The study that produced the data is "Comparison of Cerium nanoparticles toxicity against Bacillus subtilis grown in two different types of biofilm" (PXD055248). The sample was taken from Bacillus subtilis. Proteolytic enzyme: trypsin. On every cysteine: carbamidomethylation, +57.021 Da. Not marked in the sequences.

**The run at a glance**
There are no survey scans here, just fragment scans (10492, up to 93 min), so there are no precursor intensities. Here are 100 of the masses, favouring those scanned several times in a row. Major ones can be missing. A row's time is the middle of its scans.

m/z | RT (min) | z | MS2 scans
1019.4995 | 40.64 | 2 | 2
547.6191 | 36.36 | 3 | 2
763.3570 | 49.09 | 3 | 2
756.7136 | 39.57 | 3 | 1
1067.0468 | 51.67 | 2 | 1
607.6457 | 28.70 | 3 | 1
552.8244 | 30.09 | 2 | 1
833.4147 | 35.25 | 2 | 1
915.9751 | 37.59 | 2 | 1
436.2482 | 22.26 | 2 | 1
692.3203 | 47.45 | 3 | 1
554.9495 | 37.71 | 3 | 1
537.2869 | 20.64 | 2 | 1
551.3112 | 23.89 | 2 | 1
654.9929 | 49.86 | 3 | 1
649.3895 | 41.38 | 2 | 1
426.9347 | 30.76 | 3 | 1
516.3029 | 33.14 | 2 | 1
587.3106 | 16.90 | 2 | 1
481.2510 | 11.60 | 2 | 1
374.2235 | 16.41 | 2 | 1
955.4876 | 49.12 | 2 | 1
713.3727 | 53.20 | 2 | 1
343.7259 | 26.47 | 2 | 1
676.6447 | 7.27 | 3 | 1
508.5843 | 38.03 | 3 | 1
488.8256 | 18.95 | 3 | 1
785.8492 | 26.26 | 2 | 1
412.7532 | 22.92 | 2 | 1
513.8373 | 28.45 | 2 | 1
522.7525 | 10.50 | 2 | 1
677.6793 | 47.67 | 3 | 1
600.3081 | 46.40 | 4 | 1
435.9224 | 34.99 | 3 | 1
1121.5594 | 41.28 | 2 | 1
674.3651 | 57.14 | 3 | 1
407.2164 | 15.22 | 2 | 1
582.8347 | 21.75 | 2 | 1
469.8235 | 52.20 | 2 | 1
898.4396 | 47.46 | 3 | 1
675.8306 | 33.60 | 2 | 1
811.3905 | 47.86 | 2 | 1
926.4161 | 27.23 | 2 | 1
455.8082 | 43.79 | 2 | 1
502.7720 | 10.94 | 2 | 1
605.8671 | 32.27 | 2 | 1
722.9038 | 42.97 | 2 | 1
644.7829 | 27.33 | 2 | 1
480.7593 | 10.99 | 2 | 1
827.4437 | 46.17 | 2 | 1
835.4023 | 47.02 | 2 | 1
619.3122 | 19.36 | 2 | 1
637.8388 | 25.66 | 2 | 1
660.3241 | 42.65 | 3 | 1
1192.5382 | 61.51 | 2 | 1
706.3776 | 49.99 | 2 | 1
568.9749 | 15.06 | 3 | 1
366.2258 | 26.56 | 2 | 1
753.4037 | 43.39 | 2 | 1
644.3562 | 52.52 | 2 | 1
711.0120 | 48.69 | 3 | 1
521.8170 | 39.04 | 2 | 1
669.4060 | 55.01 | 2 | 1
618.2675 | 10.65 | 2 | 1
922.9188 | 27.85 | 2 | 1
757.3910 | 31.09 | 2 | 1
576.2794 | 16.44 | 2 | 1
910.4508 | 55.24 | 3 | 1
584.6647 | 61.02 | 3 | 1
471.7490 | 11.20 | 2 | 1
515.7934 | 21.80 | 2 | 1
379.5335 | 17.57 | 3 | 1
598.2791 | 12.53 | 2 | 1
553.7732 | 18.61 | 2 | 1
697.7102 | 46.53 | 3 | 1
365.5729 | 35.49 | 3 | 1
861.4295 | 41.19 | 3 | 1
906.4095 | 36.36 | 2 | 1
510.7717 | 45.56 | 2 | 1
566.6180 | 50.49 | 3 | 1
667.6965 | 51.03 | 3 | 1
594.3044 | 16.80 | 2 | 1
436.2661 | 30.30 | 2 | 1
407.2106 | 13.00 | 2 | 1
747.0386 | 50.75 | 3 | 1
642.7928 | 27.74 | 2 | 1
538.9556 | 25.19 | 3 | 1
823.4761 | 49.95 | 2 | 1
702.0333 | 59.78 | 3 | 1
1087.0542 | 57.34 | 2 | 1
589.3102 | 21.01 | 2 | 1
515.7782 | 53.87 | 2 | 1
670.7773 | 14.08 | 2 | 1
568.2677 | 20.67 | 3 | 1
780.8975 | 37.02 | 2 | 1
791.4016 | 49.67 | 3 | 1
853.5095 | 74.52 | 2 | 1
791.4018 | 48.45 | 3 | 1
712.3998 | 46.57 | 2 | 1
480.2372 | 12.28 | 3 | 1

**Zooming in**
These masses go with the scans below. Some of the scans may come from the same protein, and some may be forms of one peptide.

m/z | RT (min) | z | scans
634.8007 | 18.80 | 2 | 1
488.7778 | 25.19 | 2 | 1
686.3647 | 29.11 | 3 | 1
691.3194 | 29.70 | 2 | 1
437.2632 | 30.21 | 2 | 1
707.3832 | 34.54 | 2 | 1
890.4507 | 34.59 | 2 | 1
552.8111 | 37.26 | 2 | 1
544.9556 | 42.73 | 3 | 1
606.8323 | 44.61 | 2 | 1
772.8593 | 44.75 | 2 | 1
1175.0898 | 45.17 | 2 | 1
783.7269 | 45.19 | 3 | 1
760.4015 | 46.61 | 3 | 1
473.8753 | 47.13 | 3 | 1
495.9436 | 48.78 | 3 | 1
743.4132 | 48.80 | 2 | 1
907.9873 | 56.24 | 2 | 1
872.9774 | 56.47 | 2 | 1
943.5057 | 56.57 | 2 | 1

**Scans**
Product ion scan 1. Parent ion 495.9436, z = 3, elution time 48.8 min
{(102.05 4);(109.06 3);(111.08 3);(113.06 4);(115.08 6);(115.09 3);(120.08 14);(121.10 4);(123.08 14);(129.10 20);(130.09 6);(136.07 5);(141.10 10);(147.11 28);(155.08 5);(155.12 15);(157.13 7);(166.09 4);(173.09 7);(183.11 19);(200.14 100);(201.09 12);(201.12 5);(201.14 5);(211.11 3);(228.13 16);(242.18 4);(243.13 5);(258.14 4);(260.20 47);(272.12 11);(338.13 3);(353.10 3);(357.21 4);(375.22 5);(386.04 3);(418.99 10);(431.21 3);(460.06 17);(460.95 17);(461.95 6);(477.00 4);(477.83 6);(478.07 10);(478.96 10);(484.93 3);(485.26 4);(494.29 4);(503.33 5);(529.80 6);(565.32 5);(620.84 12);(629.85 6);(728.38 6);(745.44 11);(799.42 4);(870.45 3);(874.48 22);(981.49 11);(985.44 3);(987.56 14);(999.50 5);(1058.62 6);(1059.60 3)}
Peak annotations: imm E at 102.05, y1-H2O at 129.10, y1-NH3 at 130.09, y1 at 147.11, int. EA-CO at 173.09, a2 at 200.14, int. EA at 201.09, b2-NH3 at 211.11, b2 at 228.13, y2-H2O at 242.18, int. IE at 243.13, y2 at 260.20, int. EAA at 272.12, y3-H2O at 357.21, y3 at 375.22, y8^2+ at 494.29, y4 at 503.33, y10^2+ at 565.32, y11-H2O^2+ at 620.84, y11^2+ at 629.85, y6 at 745.44, y7 at 874.48, y8 at 987.56, y9 at 1058.62
Proposed sequence: NIEAALEELKDIK
Reliability: 99%
From: Immunity 70 family protein (P5633_05905, A0A0D1J0W7)

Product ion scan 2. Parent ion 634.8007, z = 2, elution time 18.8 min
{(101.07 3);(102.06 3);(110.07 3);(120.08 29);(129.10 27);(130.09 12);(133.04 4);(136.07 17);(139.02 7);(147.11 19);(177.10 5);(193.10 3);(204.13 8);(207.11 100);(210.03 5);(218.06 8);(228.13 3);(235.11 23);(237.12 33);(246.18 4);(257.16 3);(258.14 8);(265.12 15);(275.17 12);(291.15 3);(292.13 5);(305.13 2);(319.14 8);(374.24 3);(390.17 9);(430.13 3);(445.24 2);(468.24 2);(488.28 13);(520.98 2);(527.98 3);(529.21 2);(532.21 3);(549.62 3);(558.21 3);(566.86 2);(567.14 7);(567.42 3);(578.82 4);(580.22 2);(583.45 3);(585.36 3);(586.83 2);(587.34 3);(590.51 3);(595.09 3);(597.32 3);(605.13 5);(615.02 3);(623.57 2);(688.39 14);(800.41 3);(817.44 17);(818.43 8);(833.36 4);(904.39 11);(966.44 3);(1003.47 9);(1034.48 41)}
Peak annotations: imm Q at 101.07, imm E at 102.06, imm F at 120.08, y1-H2O at 129.10, y1-NH3 at 130.09, imm C(cam) at 133.04, y1 at 147.11, a2 at 207.11, int. GC at 218.06, int. VQ at 228.13, b2 at 235.11, y2-H2O at 257.16, y2-NH3 at 258.14, y2 at 275.17, b3 at 292.13, y3 at 374.24, y4 at 488.28, y5 at 587.34, y6 at 688.39, y7-NH3 at 800.41, y7 at 817.44, y9 at 1034.48
Proposed sequence: SFGCETVNVQK
Reliability: 99%
From: Glutathione-independent formaldehyde dehydrogenase (yycR, Q45604)

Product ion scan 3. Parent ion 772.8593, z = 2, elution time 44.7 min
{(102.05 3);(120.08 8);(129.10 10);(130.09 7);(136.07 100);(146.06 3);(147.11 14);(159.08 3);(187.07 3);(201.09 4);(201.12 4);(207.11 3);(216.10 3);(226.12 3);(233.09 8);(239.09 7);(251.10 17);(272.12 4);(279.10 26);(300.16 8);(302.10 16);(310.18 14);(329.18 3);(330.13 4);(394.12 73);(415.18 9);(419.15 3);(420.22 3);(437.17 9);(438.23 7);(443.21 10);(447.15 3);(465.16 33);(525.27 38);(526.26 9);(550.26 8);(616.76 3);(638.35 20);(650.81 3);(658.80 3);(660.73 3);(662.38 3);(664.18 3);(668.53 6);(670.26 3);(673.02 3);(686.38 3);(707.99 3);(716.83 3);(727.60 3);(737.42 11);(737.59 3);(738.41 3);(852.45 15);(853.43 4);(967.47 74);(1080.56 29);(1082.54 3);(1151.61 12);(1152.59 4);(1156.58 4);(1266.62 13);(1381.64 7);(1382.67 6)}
Peak annotations: y1-H2O at 129.10, y1-NH3 at 130.09, imm Y at 136.07, y1 at 147.11, int. DA-CO at 159.08, int. DA at 187.07, int. IS at 201.12, int. SQ at 216.10, a2 at 251.10, b2 at 279.10, int. DAI at 300.16, int. DDA at 302.10, y2 at 310.18, int. ISQ at 329.18, int. DDV at 330.13, b3 at 394.12, y3-H2O at 420.22, a4 at 437.17, y3 at 438.23, int. IDDV at 443.21, b4-H2O at 447.15, b4 at 465.16, y4 at 525.27, y5 at 638.35, y6 at 737.42, y7 at 852.45, y8 at 967.47, y9 at 1080.56, y11 at 1266.62, y12 at 1381.64
Proposed sequence: YDDAIDDVISQYK
Reliability: 99%
From: Uncharacterized protein YddJ (yddJ, P96647)

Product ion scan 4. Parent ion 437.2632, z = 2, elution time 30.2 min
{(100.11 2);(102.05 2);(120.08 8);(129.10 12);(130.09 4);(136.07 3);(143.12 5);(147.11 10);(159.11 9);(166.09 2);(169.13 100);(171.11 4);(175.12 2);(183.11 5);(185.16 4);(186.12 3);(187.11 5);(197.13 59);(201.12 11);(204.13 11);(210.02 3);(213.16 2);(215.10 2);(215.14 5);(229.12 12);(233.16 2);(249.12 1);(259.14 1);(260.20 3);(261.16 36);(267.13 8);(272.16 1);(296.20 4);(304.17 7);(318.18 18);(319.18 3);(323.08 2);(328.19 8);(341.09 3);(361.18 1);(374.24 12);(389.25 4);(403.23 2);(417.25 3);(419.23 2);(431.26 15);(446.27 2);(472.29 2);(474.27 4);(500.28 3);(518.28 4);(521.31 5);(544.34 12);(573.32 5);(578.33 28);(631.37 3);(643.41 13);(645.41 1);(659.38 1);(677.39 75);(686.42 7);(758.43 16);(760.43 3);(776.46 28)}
Peak annotations: imm F at 120.08, y1-H2O at 129.10, y1-NH3 at 130.09, int. IG-CO at 143.12, y1 at 147.11, a2 at 169.13, int. IG at 171.11, y2-H2O at 186.12, y2-NH3 at 187.11, b2 at 197.13, y2 at 204.13, y3 at 261.16, b3 at 296.20, int. VGF at 304.17, int. GFI at 318.18, y4 at 374.24, int. VVGF at 403.23, int. VGFI at 417.25, a5 at 472.29, b5 at 500.28, y5 at 521.31, y6 at 578.33, y7 at 677.39, y8 at 776.46
Proposed sequence: PVVGFIGGK
Reliability: 99%
From: Succinate--CoA ligase [ADP-forming] subunit alpha (sucD, P80865)

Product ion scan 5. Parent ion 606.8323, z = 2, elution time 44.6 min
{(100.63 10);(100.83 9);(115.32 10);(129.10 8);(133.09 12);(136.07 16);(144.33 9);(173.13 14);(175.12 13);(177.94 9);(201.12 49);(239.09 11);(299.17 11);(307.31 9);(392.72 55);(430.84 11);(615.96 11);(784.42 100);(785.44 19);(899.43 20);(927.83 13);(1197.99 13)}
Peak annotations: -
Proposed sequence: no confident match

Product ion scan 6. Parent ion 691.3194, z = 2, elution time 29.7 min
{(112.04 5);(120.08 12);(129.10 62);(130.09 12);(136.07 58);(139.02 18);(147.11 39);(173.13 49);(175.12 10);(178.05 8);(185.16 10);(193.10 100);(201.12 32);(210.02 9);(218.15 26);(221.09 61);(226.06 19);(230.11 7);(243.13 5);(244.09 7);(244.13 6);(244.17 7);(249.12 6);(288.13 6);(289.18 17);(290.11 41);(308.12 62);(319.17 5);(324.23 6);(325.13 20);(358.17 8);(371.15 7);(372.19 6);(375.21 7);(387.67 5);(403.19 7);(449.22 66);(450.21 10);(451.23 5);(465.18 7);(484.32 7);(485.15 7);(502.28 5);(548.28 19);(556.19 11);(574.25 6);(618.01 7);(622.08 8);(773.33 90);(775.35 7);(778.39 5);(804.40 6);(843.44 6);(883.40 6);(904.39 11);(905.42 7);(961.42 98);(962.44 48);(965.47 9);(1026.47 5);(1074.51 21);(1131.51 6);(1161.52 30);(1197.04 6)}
Peak annotations: -
Proposed sequence: no confident match

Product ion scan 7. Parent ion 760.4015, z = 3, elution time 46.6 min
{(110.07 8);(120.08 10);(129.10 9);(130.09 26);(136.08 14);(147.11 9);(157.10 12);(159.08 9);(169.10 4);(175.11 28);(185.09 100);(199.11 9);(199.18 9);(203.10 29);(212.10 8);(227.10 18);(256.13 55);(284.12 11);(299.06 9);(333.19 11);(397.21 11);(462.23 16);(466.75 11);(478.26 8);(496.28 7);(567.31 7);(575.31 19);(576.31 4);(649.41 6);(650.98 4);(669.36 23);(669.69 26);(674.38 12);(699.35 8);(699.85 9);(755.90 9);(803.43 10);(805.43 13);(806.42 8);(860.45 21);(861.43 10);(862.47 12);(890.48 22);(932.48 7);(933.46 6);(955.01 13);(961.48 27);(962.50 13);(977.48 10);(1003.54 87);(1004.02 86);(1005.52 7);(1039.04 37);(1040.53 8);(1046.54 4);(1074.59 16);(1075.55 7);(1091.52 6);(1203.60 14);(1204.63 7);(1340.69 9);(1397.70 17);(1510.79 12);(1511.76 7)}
Peak annotations: imm H at 110.07, int. TG at 159.08, int. AP at 169.10, a2 at 175.11, b2-H2O at 185.09, int. PE-CO at 199.11, b2 at 203.10, int. PE at 227.10, b3-H2O at 256.13, int. PEG at 284.12, y3 at 333.19, int. PEGL at 397.21, y4 at 462.23, int. PEGLV at 496.28, y5 at 575.31, y6 at 674.38, y13^2+ at 699.35, y14^2+ at 755.90, y7 at 803.43, y15^2+ at 805.43, y8 at 860.45, y17^2+ at 890.48, y18^2+ at 955.01, y9 at 961.48, y19^2+ at 1003.54, y20^2+ at 1039.04, y10 at 1074.59, y11 at 1203.60, y12 at 1340.69, y13 at 1397.70, y14 at 1510.79
Proposed sequence: TTAPEGLVLGHEITGEVIETGR
Reliability: 99%
From: Glutathione-independent formaldehyde dehydrogenase (yycR, Q45604)

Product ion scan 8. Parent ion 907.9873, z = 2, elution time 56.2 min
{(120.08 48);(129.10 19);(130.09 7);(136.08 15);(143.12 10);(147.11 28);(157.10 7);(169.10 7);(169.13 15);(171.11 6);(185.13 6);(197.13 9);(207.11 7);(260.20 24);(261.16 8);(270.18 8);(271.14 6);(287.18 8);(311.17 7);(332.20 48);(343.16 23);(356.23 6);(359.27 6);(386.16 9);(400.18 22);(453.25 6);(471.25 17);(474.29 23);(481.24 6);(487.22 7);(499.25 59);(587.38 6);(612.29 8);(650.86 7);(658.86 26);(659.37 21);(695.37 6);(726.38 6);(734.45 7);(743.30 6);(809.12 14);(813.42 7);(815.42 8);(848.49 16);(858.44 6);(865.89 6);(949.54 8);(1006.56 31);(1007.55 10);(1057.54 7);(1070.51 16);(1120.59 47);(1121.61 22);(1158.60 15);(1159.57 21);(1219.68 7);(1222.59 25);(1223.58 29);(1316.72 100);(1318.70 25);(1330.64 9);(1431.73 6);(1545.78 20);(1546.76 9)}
Peak annotations: imm F at 120.08, a2 at 129.10, y1-NH3 at 130.09, int. GI-CO at 143.12, y1 at 147.11, b2 at 157.10, int. PV-CO at 169.13, int. GI at 171.11, int. PV at 197.13, y2 at 260.20, int. FI at 261.16, b3 at 270.18, int. VNG at 271.14, int. PVN at 311.17, int. IGGD at 343.16, y3 at 359.27, y4 at 474.29, b6-H2O at 481.24, b6 at 499.25, y5 at 587.38, y12^2+ at 658.86, b8 at 695.37, y6 at 734.45, y7 at 848.49, y17^2+ at 858.44, y8 at 949.54, y9 at 1006.56, y10 at 1120.59, y11 at 1219.68, y12 at 1316.72, y13 at 1431.73, y15 at 1545.78
Proposed sequence: VGIGGDPVNGTNFIDVLK
Reliability: 99%
From: Succinate--CoA ligase [ADP-forming] subunit alpha (sucD, P80865)

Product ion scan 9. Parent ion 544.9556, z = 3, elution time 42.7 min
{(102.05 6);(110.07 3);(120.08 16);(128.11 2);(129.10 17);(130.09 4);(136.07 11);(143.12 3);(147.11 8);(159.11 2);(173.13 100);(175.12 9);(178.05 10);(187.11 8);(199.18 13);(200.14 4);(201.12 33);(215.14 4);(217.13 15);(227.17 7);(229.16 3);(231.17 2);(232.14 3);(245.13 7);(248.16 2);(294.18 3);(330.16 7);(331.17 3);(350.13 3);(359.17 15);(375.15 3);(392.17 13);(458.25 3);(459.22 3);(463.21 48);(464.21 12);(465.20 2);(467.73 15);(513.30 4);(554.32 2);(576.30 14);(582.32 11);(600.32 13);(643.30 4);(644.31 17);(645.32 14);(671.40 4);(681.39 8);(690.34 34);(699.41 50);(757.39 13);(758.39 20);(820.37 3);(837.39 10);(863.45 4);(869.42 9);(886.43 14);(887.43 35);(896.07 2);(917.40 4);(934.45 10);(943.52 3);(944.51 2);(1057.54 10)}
Peak annotations: imm F at 120.08, y1 at 175.12, y2 at 232.14, int. PFN at 359.17, y3-NH3 at 375.15, y3 at 392.17, y8-NH3^2+ at 459.22, y4 at 463.21, y8^2+ at 467.73, b5 at 513.30, y5 at 576.30, b6-H2O at 582.32, b6 at 600.32, b7-H2O at 681.39, y6 at 690.34, b7 at 699.41, y7-NH3 at 820.37, y7 at 837.39, y8 at 934.45, b9 at 943.52
Proposed sequence: KGDIVSVPFNIACGR
Reliability: 99%
From: Glutathione-independent formaldehyde dehydrogenase (yycR, Q45604)

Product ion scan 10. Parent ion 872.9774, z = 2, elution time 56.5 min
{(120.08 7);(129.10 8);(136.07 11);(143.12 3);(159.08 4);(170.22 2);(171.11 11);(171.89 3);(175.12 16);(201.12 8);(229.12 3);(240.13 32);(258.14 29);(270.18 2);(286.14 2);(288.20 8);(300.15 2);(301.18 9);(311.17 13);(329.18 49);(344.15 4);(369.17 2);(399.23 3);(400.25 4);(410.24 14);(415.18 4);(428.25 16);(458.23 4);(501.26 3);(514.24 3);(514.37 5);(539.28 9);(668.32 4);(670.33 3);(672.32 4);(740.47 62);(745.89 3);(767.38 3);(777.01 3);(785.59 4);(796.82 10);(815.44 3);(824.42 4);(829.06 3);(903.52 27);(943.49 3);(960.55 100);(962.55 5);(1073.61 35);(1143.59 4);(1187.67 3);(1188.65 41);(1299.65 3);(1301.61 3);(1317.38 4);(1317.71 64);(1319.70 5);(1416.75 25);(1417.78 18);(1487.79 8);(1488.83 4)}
Peak annotations: imm Y at 136.07, int. VA-CO at 143.12, b2 at 159.08, int. VA at 171.11, y1 at 175.12, int. TV at 201.12, int. VE at 229.12, b3-H2O at 240.13, b3 at 258.14, int. VAV at 270.18, int. DIG at 286.14, y2 at 288.20, a4 at 301.18, b4-H2O at 311.17, b4 at 329.18, int. VED at 344.15, int. VAVE at 399.23, b5-H2O at 410.24, b5 at 428.25, y4 at 514.37, b6-H2O at 539.28, b7 at 672.32, y6 at 740.47, b8-H2O at 767.38, b9-H2O at 824.42, y7 at 903.52, y8 at 960.55, y9 at 1073.61, y10 at 1188.65, y11 at 1317.71, y12 at 1416.75, y13 at 1487.79
Proposed sequence: GTVAVEDIGYPELILR
Reliability: 99%
From: Glutathione-independent formaldehyde dehydrogenase (yycR, Q45604)

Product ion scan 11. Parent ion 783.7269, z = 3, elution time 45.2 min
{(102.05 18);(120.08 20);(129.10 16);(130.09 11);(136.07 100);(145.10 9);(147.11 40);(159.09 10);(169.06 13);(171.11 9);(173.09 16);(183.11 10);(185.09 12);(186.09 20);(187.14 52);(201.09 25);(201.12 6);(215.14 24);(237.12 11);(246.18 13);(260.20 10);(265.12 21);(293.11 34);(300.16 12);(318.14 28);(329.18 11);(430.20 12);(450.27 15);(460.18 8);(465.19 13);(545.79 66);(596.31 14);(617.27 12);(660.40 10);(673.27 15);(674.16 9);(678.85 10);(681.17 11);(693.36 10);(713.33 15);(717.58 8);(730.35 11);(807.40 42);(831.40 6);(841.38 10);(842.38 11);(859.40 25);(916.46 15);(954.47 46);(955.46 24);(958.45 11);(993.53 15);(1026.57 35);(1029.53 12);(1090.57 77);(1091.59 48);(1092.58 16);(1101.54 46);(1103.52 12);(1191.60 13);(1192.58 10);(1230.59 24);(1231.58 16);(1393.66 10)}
Peak annotations: imm E at 102.05, y1-H2O at 129.10, y1-NH3 at 130.09, y1 at 147.11, y3^2+ at 187.14, b2 at 215.14, y2 at 260.20, int. GIE at 300.16, b3 at 329.18, int. CGIE at 460.18, y10^2+ at 545.79, y11^2+ at 596.31, b6 at 617.27, y6 at 660.40, b7-NH3 at 713.33, b7 at 730.35, a8 at 831.40, b8-H2O at 841.38, b8-NH3 at 842.38, b8 at 859.40, b9 at 958.45, y9 at 993.53, y10 at 1090.57, y11 at 1191.60
Proposed sequence: TLNACGIEVAETPSVM(+15.99)GETLIK
Reliability: 99%
From: Succinate--CoA ligase [ADP-forming] subunit alpha (sucD, P80865)

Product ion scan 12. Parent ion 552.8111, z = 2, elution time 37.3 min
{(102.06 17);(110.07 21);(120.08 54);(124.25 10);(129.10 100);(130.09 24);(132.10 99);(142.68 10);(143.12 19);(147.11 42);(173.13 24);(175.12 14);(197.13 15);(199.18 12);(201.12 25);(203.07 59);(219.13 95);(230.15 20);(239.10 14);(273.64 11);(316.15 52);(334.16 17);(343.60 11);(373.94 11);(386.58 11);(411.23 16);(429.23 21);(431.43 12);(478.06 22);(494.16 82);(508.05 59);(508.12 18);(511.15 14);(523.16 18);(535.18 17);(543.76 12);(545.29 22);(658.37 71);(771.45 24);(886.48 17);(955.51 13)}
Peak annotations: imm E at 102.06, y1 at 132.10, y2-H2O at 201.12, y2 at 219.13, b2 at 230.15, y3-H2O at 316.15, y3 at 334.16, y4-H2O at 429.23, b5 at 545.29, b6 at 658.37, b7 at 771.45, b8 at 886.48, b9-H2O at 955.51
Proposed sequence: TKSEVLIDSI
Reliability: 99%
From: Immunity 70 family protein (P5633_05905, A0A0D1J0W7)

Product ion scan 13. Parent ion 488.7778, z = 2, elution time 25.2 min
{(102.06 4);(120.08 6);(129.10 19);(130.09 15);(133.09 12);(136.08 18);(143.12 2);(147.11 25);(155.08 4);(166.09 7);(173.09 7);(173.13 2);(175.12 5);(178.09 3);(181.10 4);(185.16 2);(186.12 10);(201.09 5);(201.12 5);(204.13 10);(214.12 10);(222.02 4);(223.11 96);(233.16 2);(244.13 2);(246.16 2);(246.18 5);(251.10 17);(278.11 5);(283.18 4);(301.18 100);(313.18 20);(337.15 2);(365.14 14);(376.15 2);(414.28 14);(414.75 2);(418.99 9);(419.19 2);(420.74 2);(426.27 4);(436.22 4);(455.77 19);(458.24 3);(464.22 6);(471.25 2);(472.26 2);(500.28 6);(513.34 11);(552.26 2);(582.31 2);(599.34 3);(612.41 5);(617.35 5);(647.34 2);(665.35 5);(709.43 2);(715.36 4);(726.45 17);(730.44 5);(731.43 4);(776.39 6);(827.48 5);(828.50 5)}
Peak annotations: y1-H2O at 129.10, y1-NH3 at 130.09, imm Y at 136.08, y1 at 147.11, int. PG at 155.08, y2-H2O at 186.12, y2 at 204.13, int. NV at 214.12, a2 at 223.11, b2 at 251.10, int. YN at 278.11, y3-H2O at 283.18, y3 at 301.18, a3 at 337.15, b3 at 365.14, y4 at 414.28, int. NVVI at 426.27, b4 at 464.22, y5 at 513.34, y6 at 612.41, y7-NH3 at 709.43, y7 at 726.45
Proposed sequence: SYNVVIPGK
Reliability: 99%
From: Beta sliding clamp (dnaN, P05649)

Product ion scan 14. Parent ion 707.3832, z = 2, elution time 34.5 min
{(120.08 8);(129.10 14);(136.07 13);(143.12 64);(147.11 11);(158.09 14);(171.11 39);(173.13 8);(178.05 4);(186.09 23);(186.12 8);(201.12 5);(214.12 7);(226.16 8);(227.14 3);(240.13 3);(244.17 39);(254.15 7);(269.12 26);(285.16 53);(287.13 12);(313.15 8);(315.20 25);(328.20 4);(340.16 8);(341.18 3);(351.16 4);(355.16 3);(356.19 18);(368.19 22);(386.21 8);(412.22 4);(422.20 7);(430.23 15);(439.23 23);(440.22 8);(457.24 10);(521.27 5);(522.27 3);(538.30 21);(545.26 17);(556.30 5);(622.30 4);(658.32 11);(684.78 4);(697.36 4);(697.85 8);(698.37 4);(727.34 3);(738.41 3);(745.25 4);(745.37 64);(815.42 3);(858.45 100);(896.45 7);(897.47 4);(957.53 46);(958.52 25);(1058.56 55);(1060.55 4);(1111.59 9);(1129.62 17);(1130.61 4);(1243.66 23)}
Peak annotations: y1-H2O at 129.10, a2 at 143.12, y1 at 147.11, int. NA-CO at 158.09, b2 at 171.11, int. TV-CO at 173.13, int. NA at 186.09, int. VN-CO at 186.12, int. TV at 201.12, int. VN at 214.12, y2-H2O at 226.16, y2-NH3 at 227.14, y2 at 244.17, int. NAT-H2O at 269.12, b3 at 285.16, int. NAT at 287.13, y3 at 315.20, a4 at 328.20, b4 at 356.19, int. VNAT at 386.21, y4-H2O at 412.22, y4 at 430.23, b5-H2O at 439.23, b5-NH3 at 440.22, b5 at 457.24, y10-NH3^2+ at 521.27, b6-H2O at 538.30, y5 at 545.26, b6 at 556.30, precursor-H2O^2+ at 698.37, b8-H2O at 738.41, y7 at 745.37, y8 at 858.45, y9 at 957.53, y10 at 1058.56, y11-H2O at 1111.59, y11 at 1129.62, y12 at 1243.66
Proposed sequence: AVNATVISLDDAPK
Reliability: 99%
From: Glutathione-independent formaldehyde dehydrogenase (yycR, Q45604)

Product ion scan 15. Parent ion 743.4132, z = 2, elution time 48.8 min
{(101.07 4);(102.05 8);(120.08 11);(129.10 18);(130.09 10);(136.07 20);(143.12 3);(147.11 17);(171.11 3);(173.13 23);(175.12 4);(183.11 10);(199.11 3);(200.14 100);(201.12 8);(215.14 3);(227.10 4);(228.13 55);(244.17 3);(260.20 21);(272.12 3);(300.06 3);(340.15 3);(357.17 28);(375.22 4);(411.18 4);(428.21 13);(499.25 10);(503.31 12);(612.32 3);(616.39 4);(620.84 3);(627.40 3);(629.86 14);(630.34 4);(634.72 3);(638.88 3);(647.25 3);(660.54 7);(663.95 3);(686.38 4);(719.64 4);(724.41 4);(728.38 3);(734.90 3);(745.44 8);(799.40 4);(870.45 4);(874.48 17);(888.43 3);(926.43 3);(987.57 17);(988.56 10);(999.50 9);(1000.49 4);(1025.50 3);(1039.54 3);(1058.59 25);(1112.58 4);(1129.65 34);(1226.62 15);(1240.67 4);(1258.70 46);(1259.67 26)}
Same neutral mass as scan 1, at another charge and at about the same time. Recurring here: that scan's y1, y2, y3, y4, y6, y7, y8 and y11^2+.
Peak annotations: imm E at 102.05, y1-H2O at 129.10, y1-NH3 at 130.09, y1 at 147.11, a2 at 200.14, b2 at 228.13, y2 at 260.20, int. EAA at 272.12, b3-NH3 at 340.15, b3 at 357.17, y3 at 375.22, b4-NH3 at 411.18, b4 at 428.21, b5 at 499.25, y4 at 503.31, b6 at 612.32, y5 at 616.39, y11-H2O^2+ at 620.84, y11^2+ at 629.86, y12^2+ at 686.38, precursor-NH3^2+ at 734.90, y6 at 745.44, y7 at 874.48, y8 at 987.57, y9 at 1058.59, y10 at 1129.65, b11 at 1226.62, y11-H2O at 1240.67, y11 at 1258.70
Proposed sequence: NIEAALEELKDIK
Reliability: 99%
From: Immunity 70 family protein (P5633_05905, A0A0D1J0W7)

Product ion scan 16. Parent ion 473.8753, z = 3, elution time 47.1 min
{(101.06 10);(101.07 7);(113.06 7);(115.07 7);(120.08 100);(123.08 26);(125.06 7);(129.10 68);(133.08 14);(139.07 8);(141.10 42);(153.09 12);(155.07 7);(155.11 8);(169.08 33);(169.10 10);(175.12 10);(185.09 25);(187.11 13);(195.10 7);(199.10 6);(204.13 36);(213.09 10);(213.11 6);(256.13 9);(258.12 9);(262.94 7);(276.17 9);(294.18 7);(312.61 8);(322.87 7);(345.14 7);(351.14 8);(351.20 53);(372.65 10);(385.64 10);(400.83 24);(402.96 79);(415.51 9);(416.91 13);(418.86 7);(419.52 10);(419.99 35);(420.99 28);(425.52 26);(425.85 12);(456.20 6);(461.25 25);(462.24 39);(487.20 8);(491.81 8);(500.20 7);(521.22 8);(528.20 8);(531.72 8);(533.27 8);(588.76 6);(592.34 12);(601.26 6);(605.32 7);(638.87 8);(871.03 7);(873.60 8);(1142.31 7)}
Peak annotations: -
Proposed sequence: no reliable match

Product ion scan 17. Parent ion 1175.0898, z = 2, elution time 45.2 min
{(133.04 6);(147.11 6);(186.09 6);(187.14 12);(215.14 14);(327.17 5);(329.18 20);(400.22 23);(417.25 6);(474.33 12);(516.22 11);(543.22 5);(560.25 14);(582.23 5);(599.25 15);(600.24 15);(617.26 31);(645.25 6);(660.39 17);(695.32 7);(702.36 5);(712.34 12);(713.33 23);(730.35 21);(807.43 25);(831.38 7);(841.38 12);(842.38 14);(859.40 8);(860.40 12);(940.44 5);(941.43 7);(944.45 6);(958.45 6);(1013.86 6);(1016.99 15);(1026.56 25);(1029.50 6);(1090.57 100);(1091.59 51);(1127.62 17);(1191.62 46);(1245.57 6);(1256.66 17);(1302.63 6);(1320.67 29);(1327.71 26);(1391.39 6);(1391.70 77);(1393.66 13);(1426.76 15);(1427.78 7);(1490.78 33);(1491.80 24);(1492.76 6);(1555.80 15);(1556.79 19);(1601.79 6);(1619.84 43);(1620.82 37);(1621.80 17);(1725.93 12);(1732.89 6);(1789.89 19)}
The same neutral mass as scan 11, at another charge and at about the same time. The peaks in common include that scan's b6, b7, b8, b9, y1, y6, y10 and y11.
Peak annotations: imm C(cam) at 133.04, y1 at 147.11, int. NA at 186.09, a2 at 187.14, b2 at 215.14, b3 at 329.18, b4 at 400.22, y4 at 474.33, b5-NH3 at 543.22, b5 at 560.25, b6-H2O at 599.25, b6-NH3 at 600.24, b6 at 617.26, y6 at 660.39, a7 at 702.36, b7-H2O at 712.34, b7-NH3 at 713.33, b7 at 730.35, y7 at 807.43, b8-H2O at 841.38, b8-NH3 at 842.38, b8 at 859.40, b9-H2O at 940.44, b9-NH3 at 941.43, b9 at 958.45, b10 at 1029.50, y10 at 1090.57, y11 at 1191.62, y12 at 1320.67, y13-CH4SO at 1327.71, y13 at 1391.70, y14 at 1490.78, y15-H2O at 1601.79, y15 at 1619.84, y17-CH4SO at 1725.93, y16 at 1732.89
Proposed sequence: TLNACGIEVAETPSVM(+15.99)GETLIK
Reliability: 99%
From: Succinate--CoA ligase [ADP-forming] subunit alpha (sucD, P80865)

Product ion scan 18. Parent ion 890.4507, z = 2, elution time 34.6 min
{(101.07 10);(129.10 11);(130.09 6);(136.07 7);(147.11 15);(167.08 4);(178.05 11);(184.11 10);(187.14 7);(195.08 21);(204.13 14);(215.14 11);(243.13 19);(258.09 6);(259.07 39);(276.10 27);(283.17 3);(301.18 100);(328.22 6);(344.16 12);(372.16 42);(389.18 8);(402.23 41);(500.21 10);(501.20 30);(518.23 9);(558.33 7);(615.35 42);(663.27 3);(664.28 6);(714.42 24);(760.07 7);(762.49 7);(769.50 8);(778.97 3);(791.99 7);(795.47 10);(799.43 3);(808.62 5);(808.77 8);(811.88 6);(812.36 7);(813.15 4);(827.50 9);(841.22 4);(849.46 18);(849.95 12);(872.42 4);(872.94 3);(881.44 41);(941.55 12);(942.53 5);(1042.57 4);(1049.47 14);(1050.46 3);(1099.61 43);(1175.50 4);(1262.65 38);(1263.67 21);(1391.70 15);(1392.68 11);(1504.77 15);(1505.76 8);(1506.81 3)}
Peak annotations: a1 at 101.07, y1-H2O at 129.10, y1-NH3 at 130.09, imm Y at 136.07, y1 at 147.11, y2 at 204.13, int. LE-CO at 215.14, int. LE at 243.13, b2-H2O at 258.09, b2-NH3 at 259.07, b2 at 276.10, y3-H2O at 283.17, y3 at 301.18, b3-NH3 at 372.16, b3 at 389.18, y4 at 402.23, b4-H2O at 500.21, b4-NH3 at 501.20, b4 at 518.23, y6 at 558.33, y7 at 615.35, b5-H2O at 663.27, b5-NH3 at 664.28, y8 at 714.42, y9 at 827.50, precursor-H2O^2+ at 881.44, y10 at 941.55, b9-NH3 at 1049.47, y12 at 1099.61, y13 at 1262.65, y14 at 1391.70, y15 at 1504.77
Proposed sequence: QM(+15.99)LEYGTNIVGGVTPGK
Reliability: 99%
From: Succinate--CoA ligase [ADP-forming] subunit alpha (sucD, P80865)

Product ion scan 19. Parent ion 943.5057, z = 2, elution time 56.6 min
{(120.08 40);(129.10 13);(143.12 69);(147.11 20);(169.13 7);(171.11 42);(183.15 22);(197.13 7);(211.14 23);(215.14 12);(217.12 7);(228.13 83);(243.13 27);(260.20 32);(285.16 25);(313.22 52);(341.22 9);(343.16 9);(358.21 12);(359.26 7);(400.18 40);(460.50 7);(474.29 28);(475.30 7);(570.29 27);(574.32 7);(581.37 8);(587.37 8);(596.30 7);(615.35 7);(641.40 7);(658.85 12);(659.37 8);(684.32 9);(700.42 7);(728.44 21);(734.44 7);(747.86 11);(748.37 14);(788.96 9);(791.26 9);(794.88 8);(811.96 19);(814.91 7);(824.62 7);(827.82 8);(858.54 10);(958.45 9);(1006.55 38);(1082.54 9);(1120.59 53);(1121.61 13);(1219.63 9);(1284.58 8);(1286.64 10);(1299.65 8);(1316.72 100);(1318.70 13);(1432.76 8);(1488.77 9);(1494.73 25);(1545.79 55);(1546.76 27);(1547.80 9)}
Compared with scan 8, this peptide measures about 71.04 Da heavier. Shared peaks include scan 8's y4, y5, y6, y9, y10, y12, y12^2+ and y15. Moved by the same mass: that scan's b2 to 228.13 (b3 here), b3 to 341.22 (b4 here), b6 to 570.29 (b7 here).
Peak annotations: imm F at 120.08, y1-H2O at 129.10, a2 at 143.12, y1 at 147.11, int. PV-CO at 169.13, b2 at 171.11, int. PV at 197.13, b3 at 228.13, y2 at 260.20, int. GIGG at 285.16, b4 at 341.22, int. IGGD at 343.16, y3 at 359.26, y4 at 474.29, b7 at 570.29, y5 at 587.37, y12^2+ at 658.85, y6 at 734.44, y9 at 1006.55, y10 at 1120.59, b14 at 1299.65, y12 at 1316.72, y14 at 1488.77, y15 at 1545.79
Proposed sequence: AVGIGGDPVNGTNFIDVLK
Reliability: 99%
From: Succinate--CoA ligase [ADP-forming] subunit alpha (sucD, P80865)

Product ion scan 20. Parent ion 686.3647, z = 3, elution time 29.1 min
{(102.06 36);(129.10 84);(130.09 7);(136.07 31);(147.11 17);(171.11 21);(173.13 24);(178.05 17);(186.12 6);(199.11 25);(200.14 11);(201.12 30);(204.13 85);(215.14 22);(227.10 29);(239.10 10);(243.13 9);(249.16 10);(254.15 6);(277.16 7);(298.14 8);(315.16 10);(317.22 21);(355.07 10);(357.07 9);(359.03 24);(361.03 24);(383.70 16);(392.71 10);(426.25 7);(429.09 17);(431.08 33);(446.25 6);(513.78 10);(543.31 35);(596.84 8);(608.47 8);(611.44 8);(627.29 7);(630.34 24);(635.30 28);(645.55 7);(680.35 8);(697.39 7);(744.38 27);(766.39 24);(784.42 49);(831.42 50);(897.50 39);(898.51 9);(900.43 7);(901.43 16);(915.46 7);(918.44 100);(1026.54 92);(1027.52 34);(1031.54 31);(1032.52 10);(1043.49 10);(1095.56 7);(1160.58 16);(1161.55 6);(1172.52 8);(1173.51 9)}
Peak annotations: imm E at 102.06, y1-H2O at 129.10, y1-NH3 at 130.09, y1 at 147.11, int. IG at 171.11, a2 at 173.13, y2-H2O at 186.12, int. PE-CO at 199.11, int. AK at 200.14, b2 at 201.12, y2 at 204.13, int. IE-CO at 215.14, int. PE at 227.10, int. IE at 243.13, b5^2+ at 249.16, b3-H2O at 254.15, int. PAE at 298.14, y3 at 317.22, b8-H2O^2+ at 383.70, b8^2+ at 392.71, y4 at 446.25, b10^2+ at 513.78, y5 at 543.31, int. PAESIE at 627.29, y6 at 630.34, b7 at 697.39, y7 at 744.38, b8-H2O at 766.39, b8 at 784.42, y8 at 831.42, b9 at 897.50, y9-H2O at 900.43, y9-NH3 at 901.43, y9 at 918.44, b10 at 1026.54, y10 at 1031.54, y11 at 1160.58
Proposed sequence: LSAKPAESIEISSNSPEIGK
Reliability: 99%
From: Beta sliding clamp (dnaN, P05649)

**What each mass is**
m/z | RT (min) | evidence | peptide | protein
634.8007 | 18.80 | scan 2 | SFGCETVNVQK | yycR
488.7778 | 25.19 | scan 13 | SYNVVIPGK | dnaN
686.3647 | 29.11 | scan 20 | LSAKPAESIEISSNSPEIGK | dnaN
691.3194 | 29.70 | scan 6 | not assigned | -
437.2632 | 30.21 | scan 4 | PVVGFIGGK | sucD
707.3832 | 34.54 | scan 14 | AVNATVISLDDAPK | yycR
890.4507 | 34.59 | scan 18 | QM(+15.99)LEYGTNIVGGVTPGK | sucD
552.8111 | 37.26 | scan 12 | TKSEVLIDSI | Immunity 70 family protein (A0A0D1J0W7)
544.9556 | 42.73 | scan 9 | KGDIVSVPFNIACGR | yycR
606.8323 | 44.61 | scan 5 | not assigned | -
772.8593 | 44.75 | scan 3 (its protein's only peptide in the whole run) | YDDAIDDVISQYK | yddJ (rests on one peptide)
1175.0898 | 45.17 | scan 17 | TLNACGIEVAETPSVM(+15.99)GETLIK | sucD
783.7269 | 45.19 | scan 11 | TLNACGIEVAETPSVM(+15.99)GETLIK | sucD
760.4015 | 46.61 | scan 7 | TTAPEGLVLGHEITGEVIETGR | yycR
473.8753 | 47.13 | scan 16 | not assigned | -
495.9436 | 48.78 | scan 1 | NIEAALEELKDIK | Immunity 70 family protein (A0A0D1J0W7)
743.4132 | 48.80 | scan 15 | NIEAALEELKDIK | Immunity 70 family protein (A0A0D1J0W7)
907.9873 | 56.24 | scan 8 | VGIGGDPVNGTNFIDVLK | sucD
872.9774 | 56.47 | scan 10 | GTVAVEDIGYPELILR | yycR
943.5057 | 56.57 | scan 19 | AVGIGGDPVNGTNFIDVLK | sucD

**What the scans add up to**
- Scans 1, 12 and 15: 2 peptides of Immunity 70 family protein (P5633_05905, A0A0D1J0W7). These scans cover residues 56-68 and 129-138 of its 138 residues.
- Scans 2, 7, 9, 10 and 14: 5 peptides of Glutathione-independent formaldehyde dehydrogenase (yycR, Q45604). These scans cover residues 18-33, 72-93, 100-114, 243-253 and 373-386 of its 408 residues.
- Scans 4, 8, 11, 17, 18 and 19: 5 peptides of Succinate--CoA ligase [ADP-forming] subunit alpha (sucD, P80865). These scans cover residues 27-43, 175-193, 229-237 and 265-286 of its 300 residues.
- Scans 13 and 20: 2 peptides of Beta sliding clamp (dnaN, P05649). These scans cover residues 198-206 and 292-311 of its 378 residues.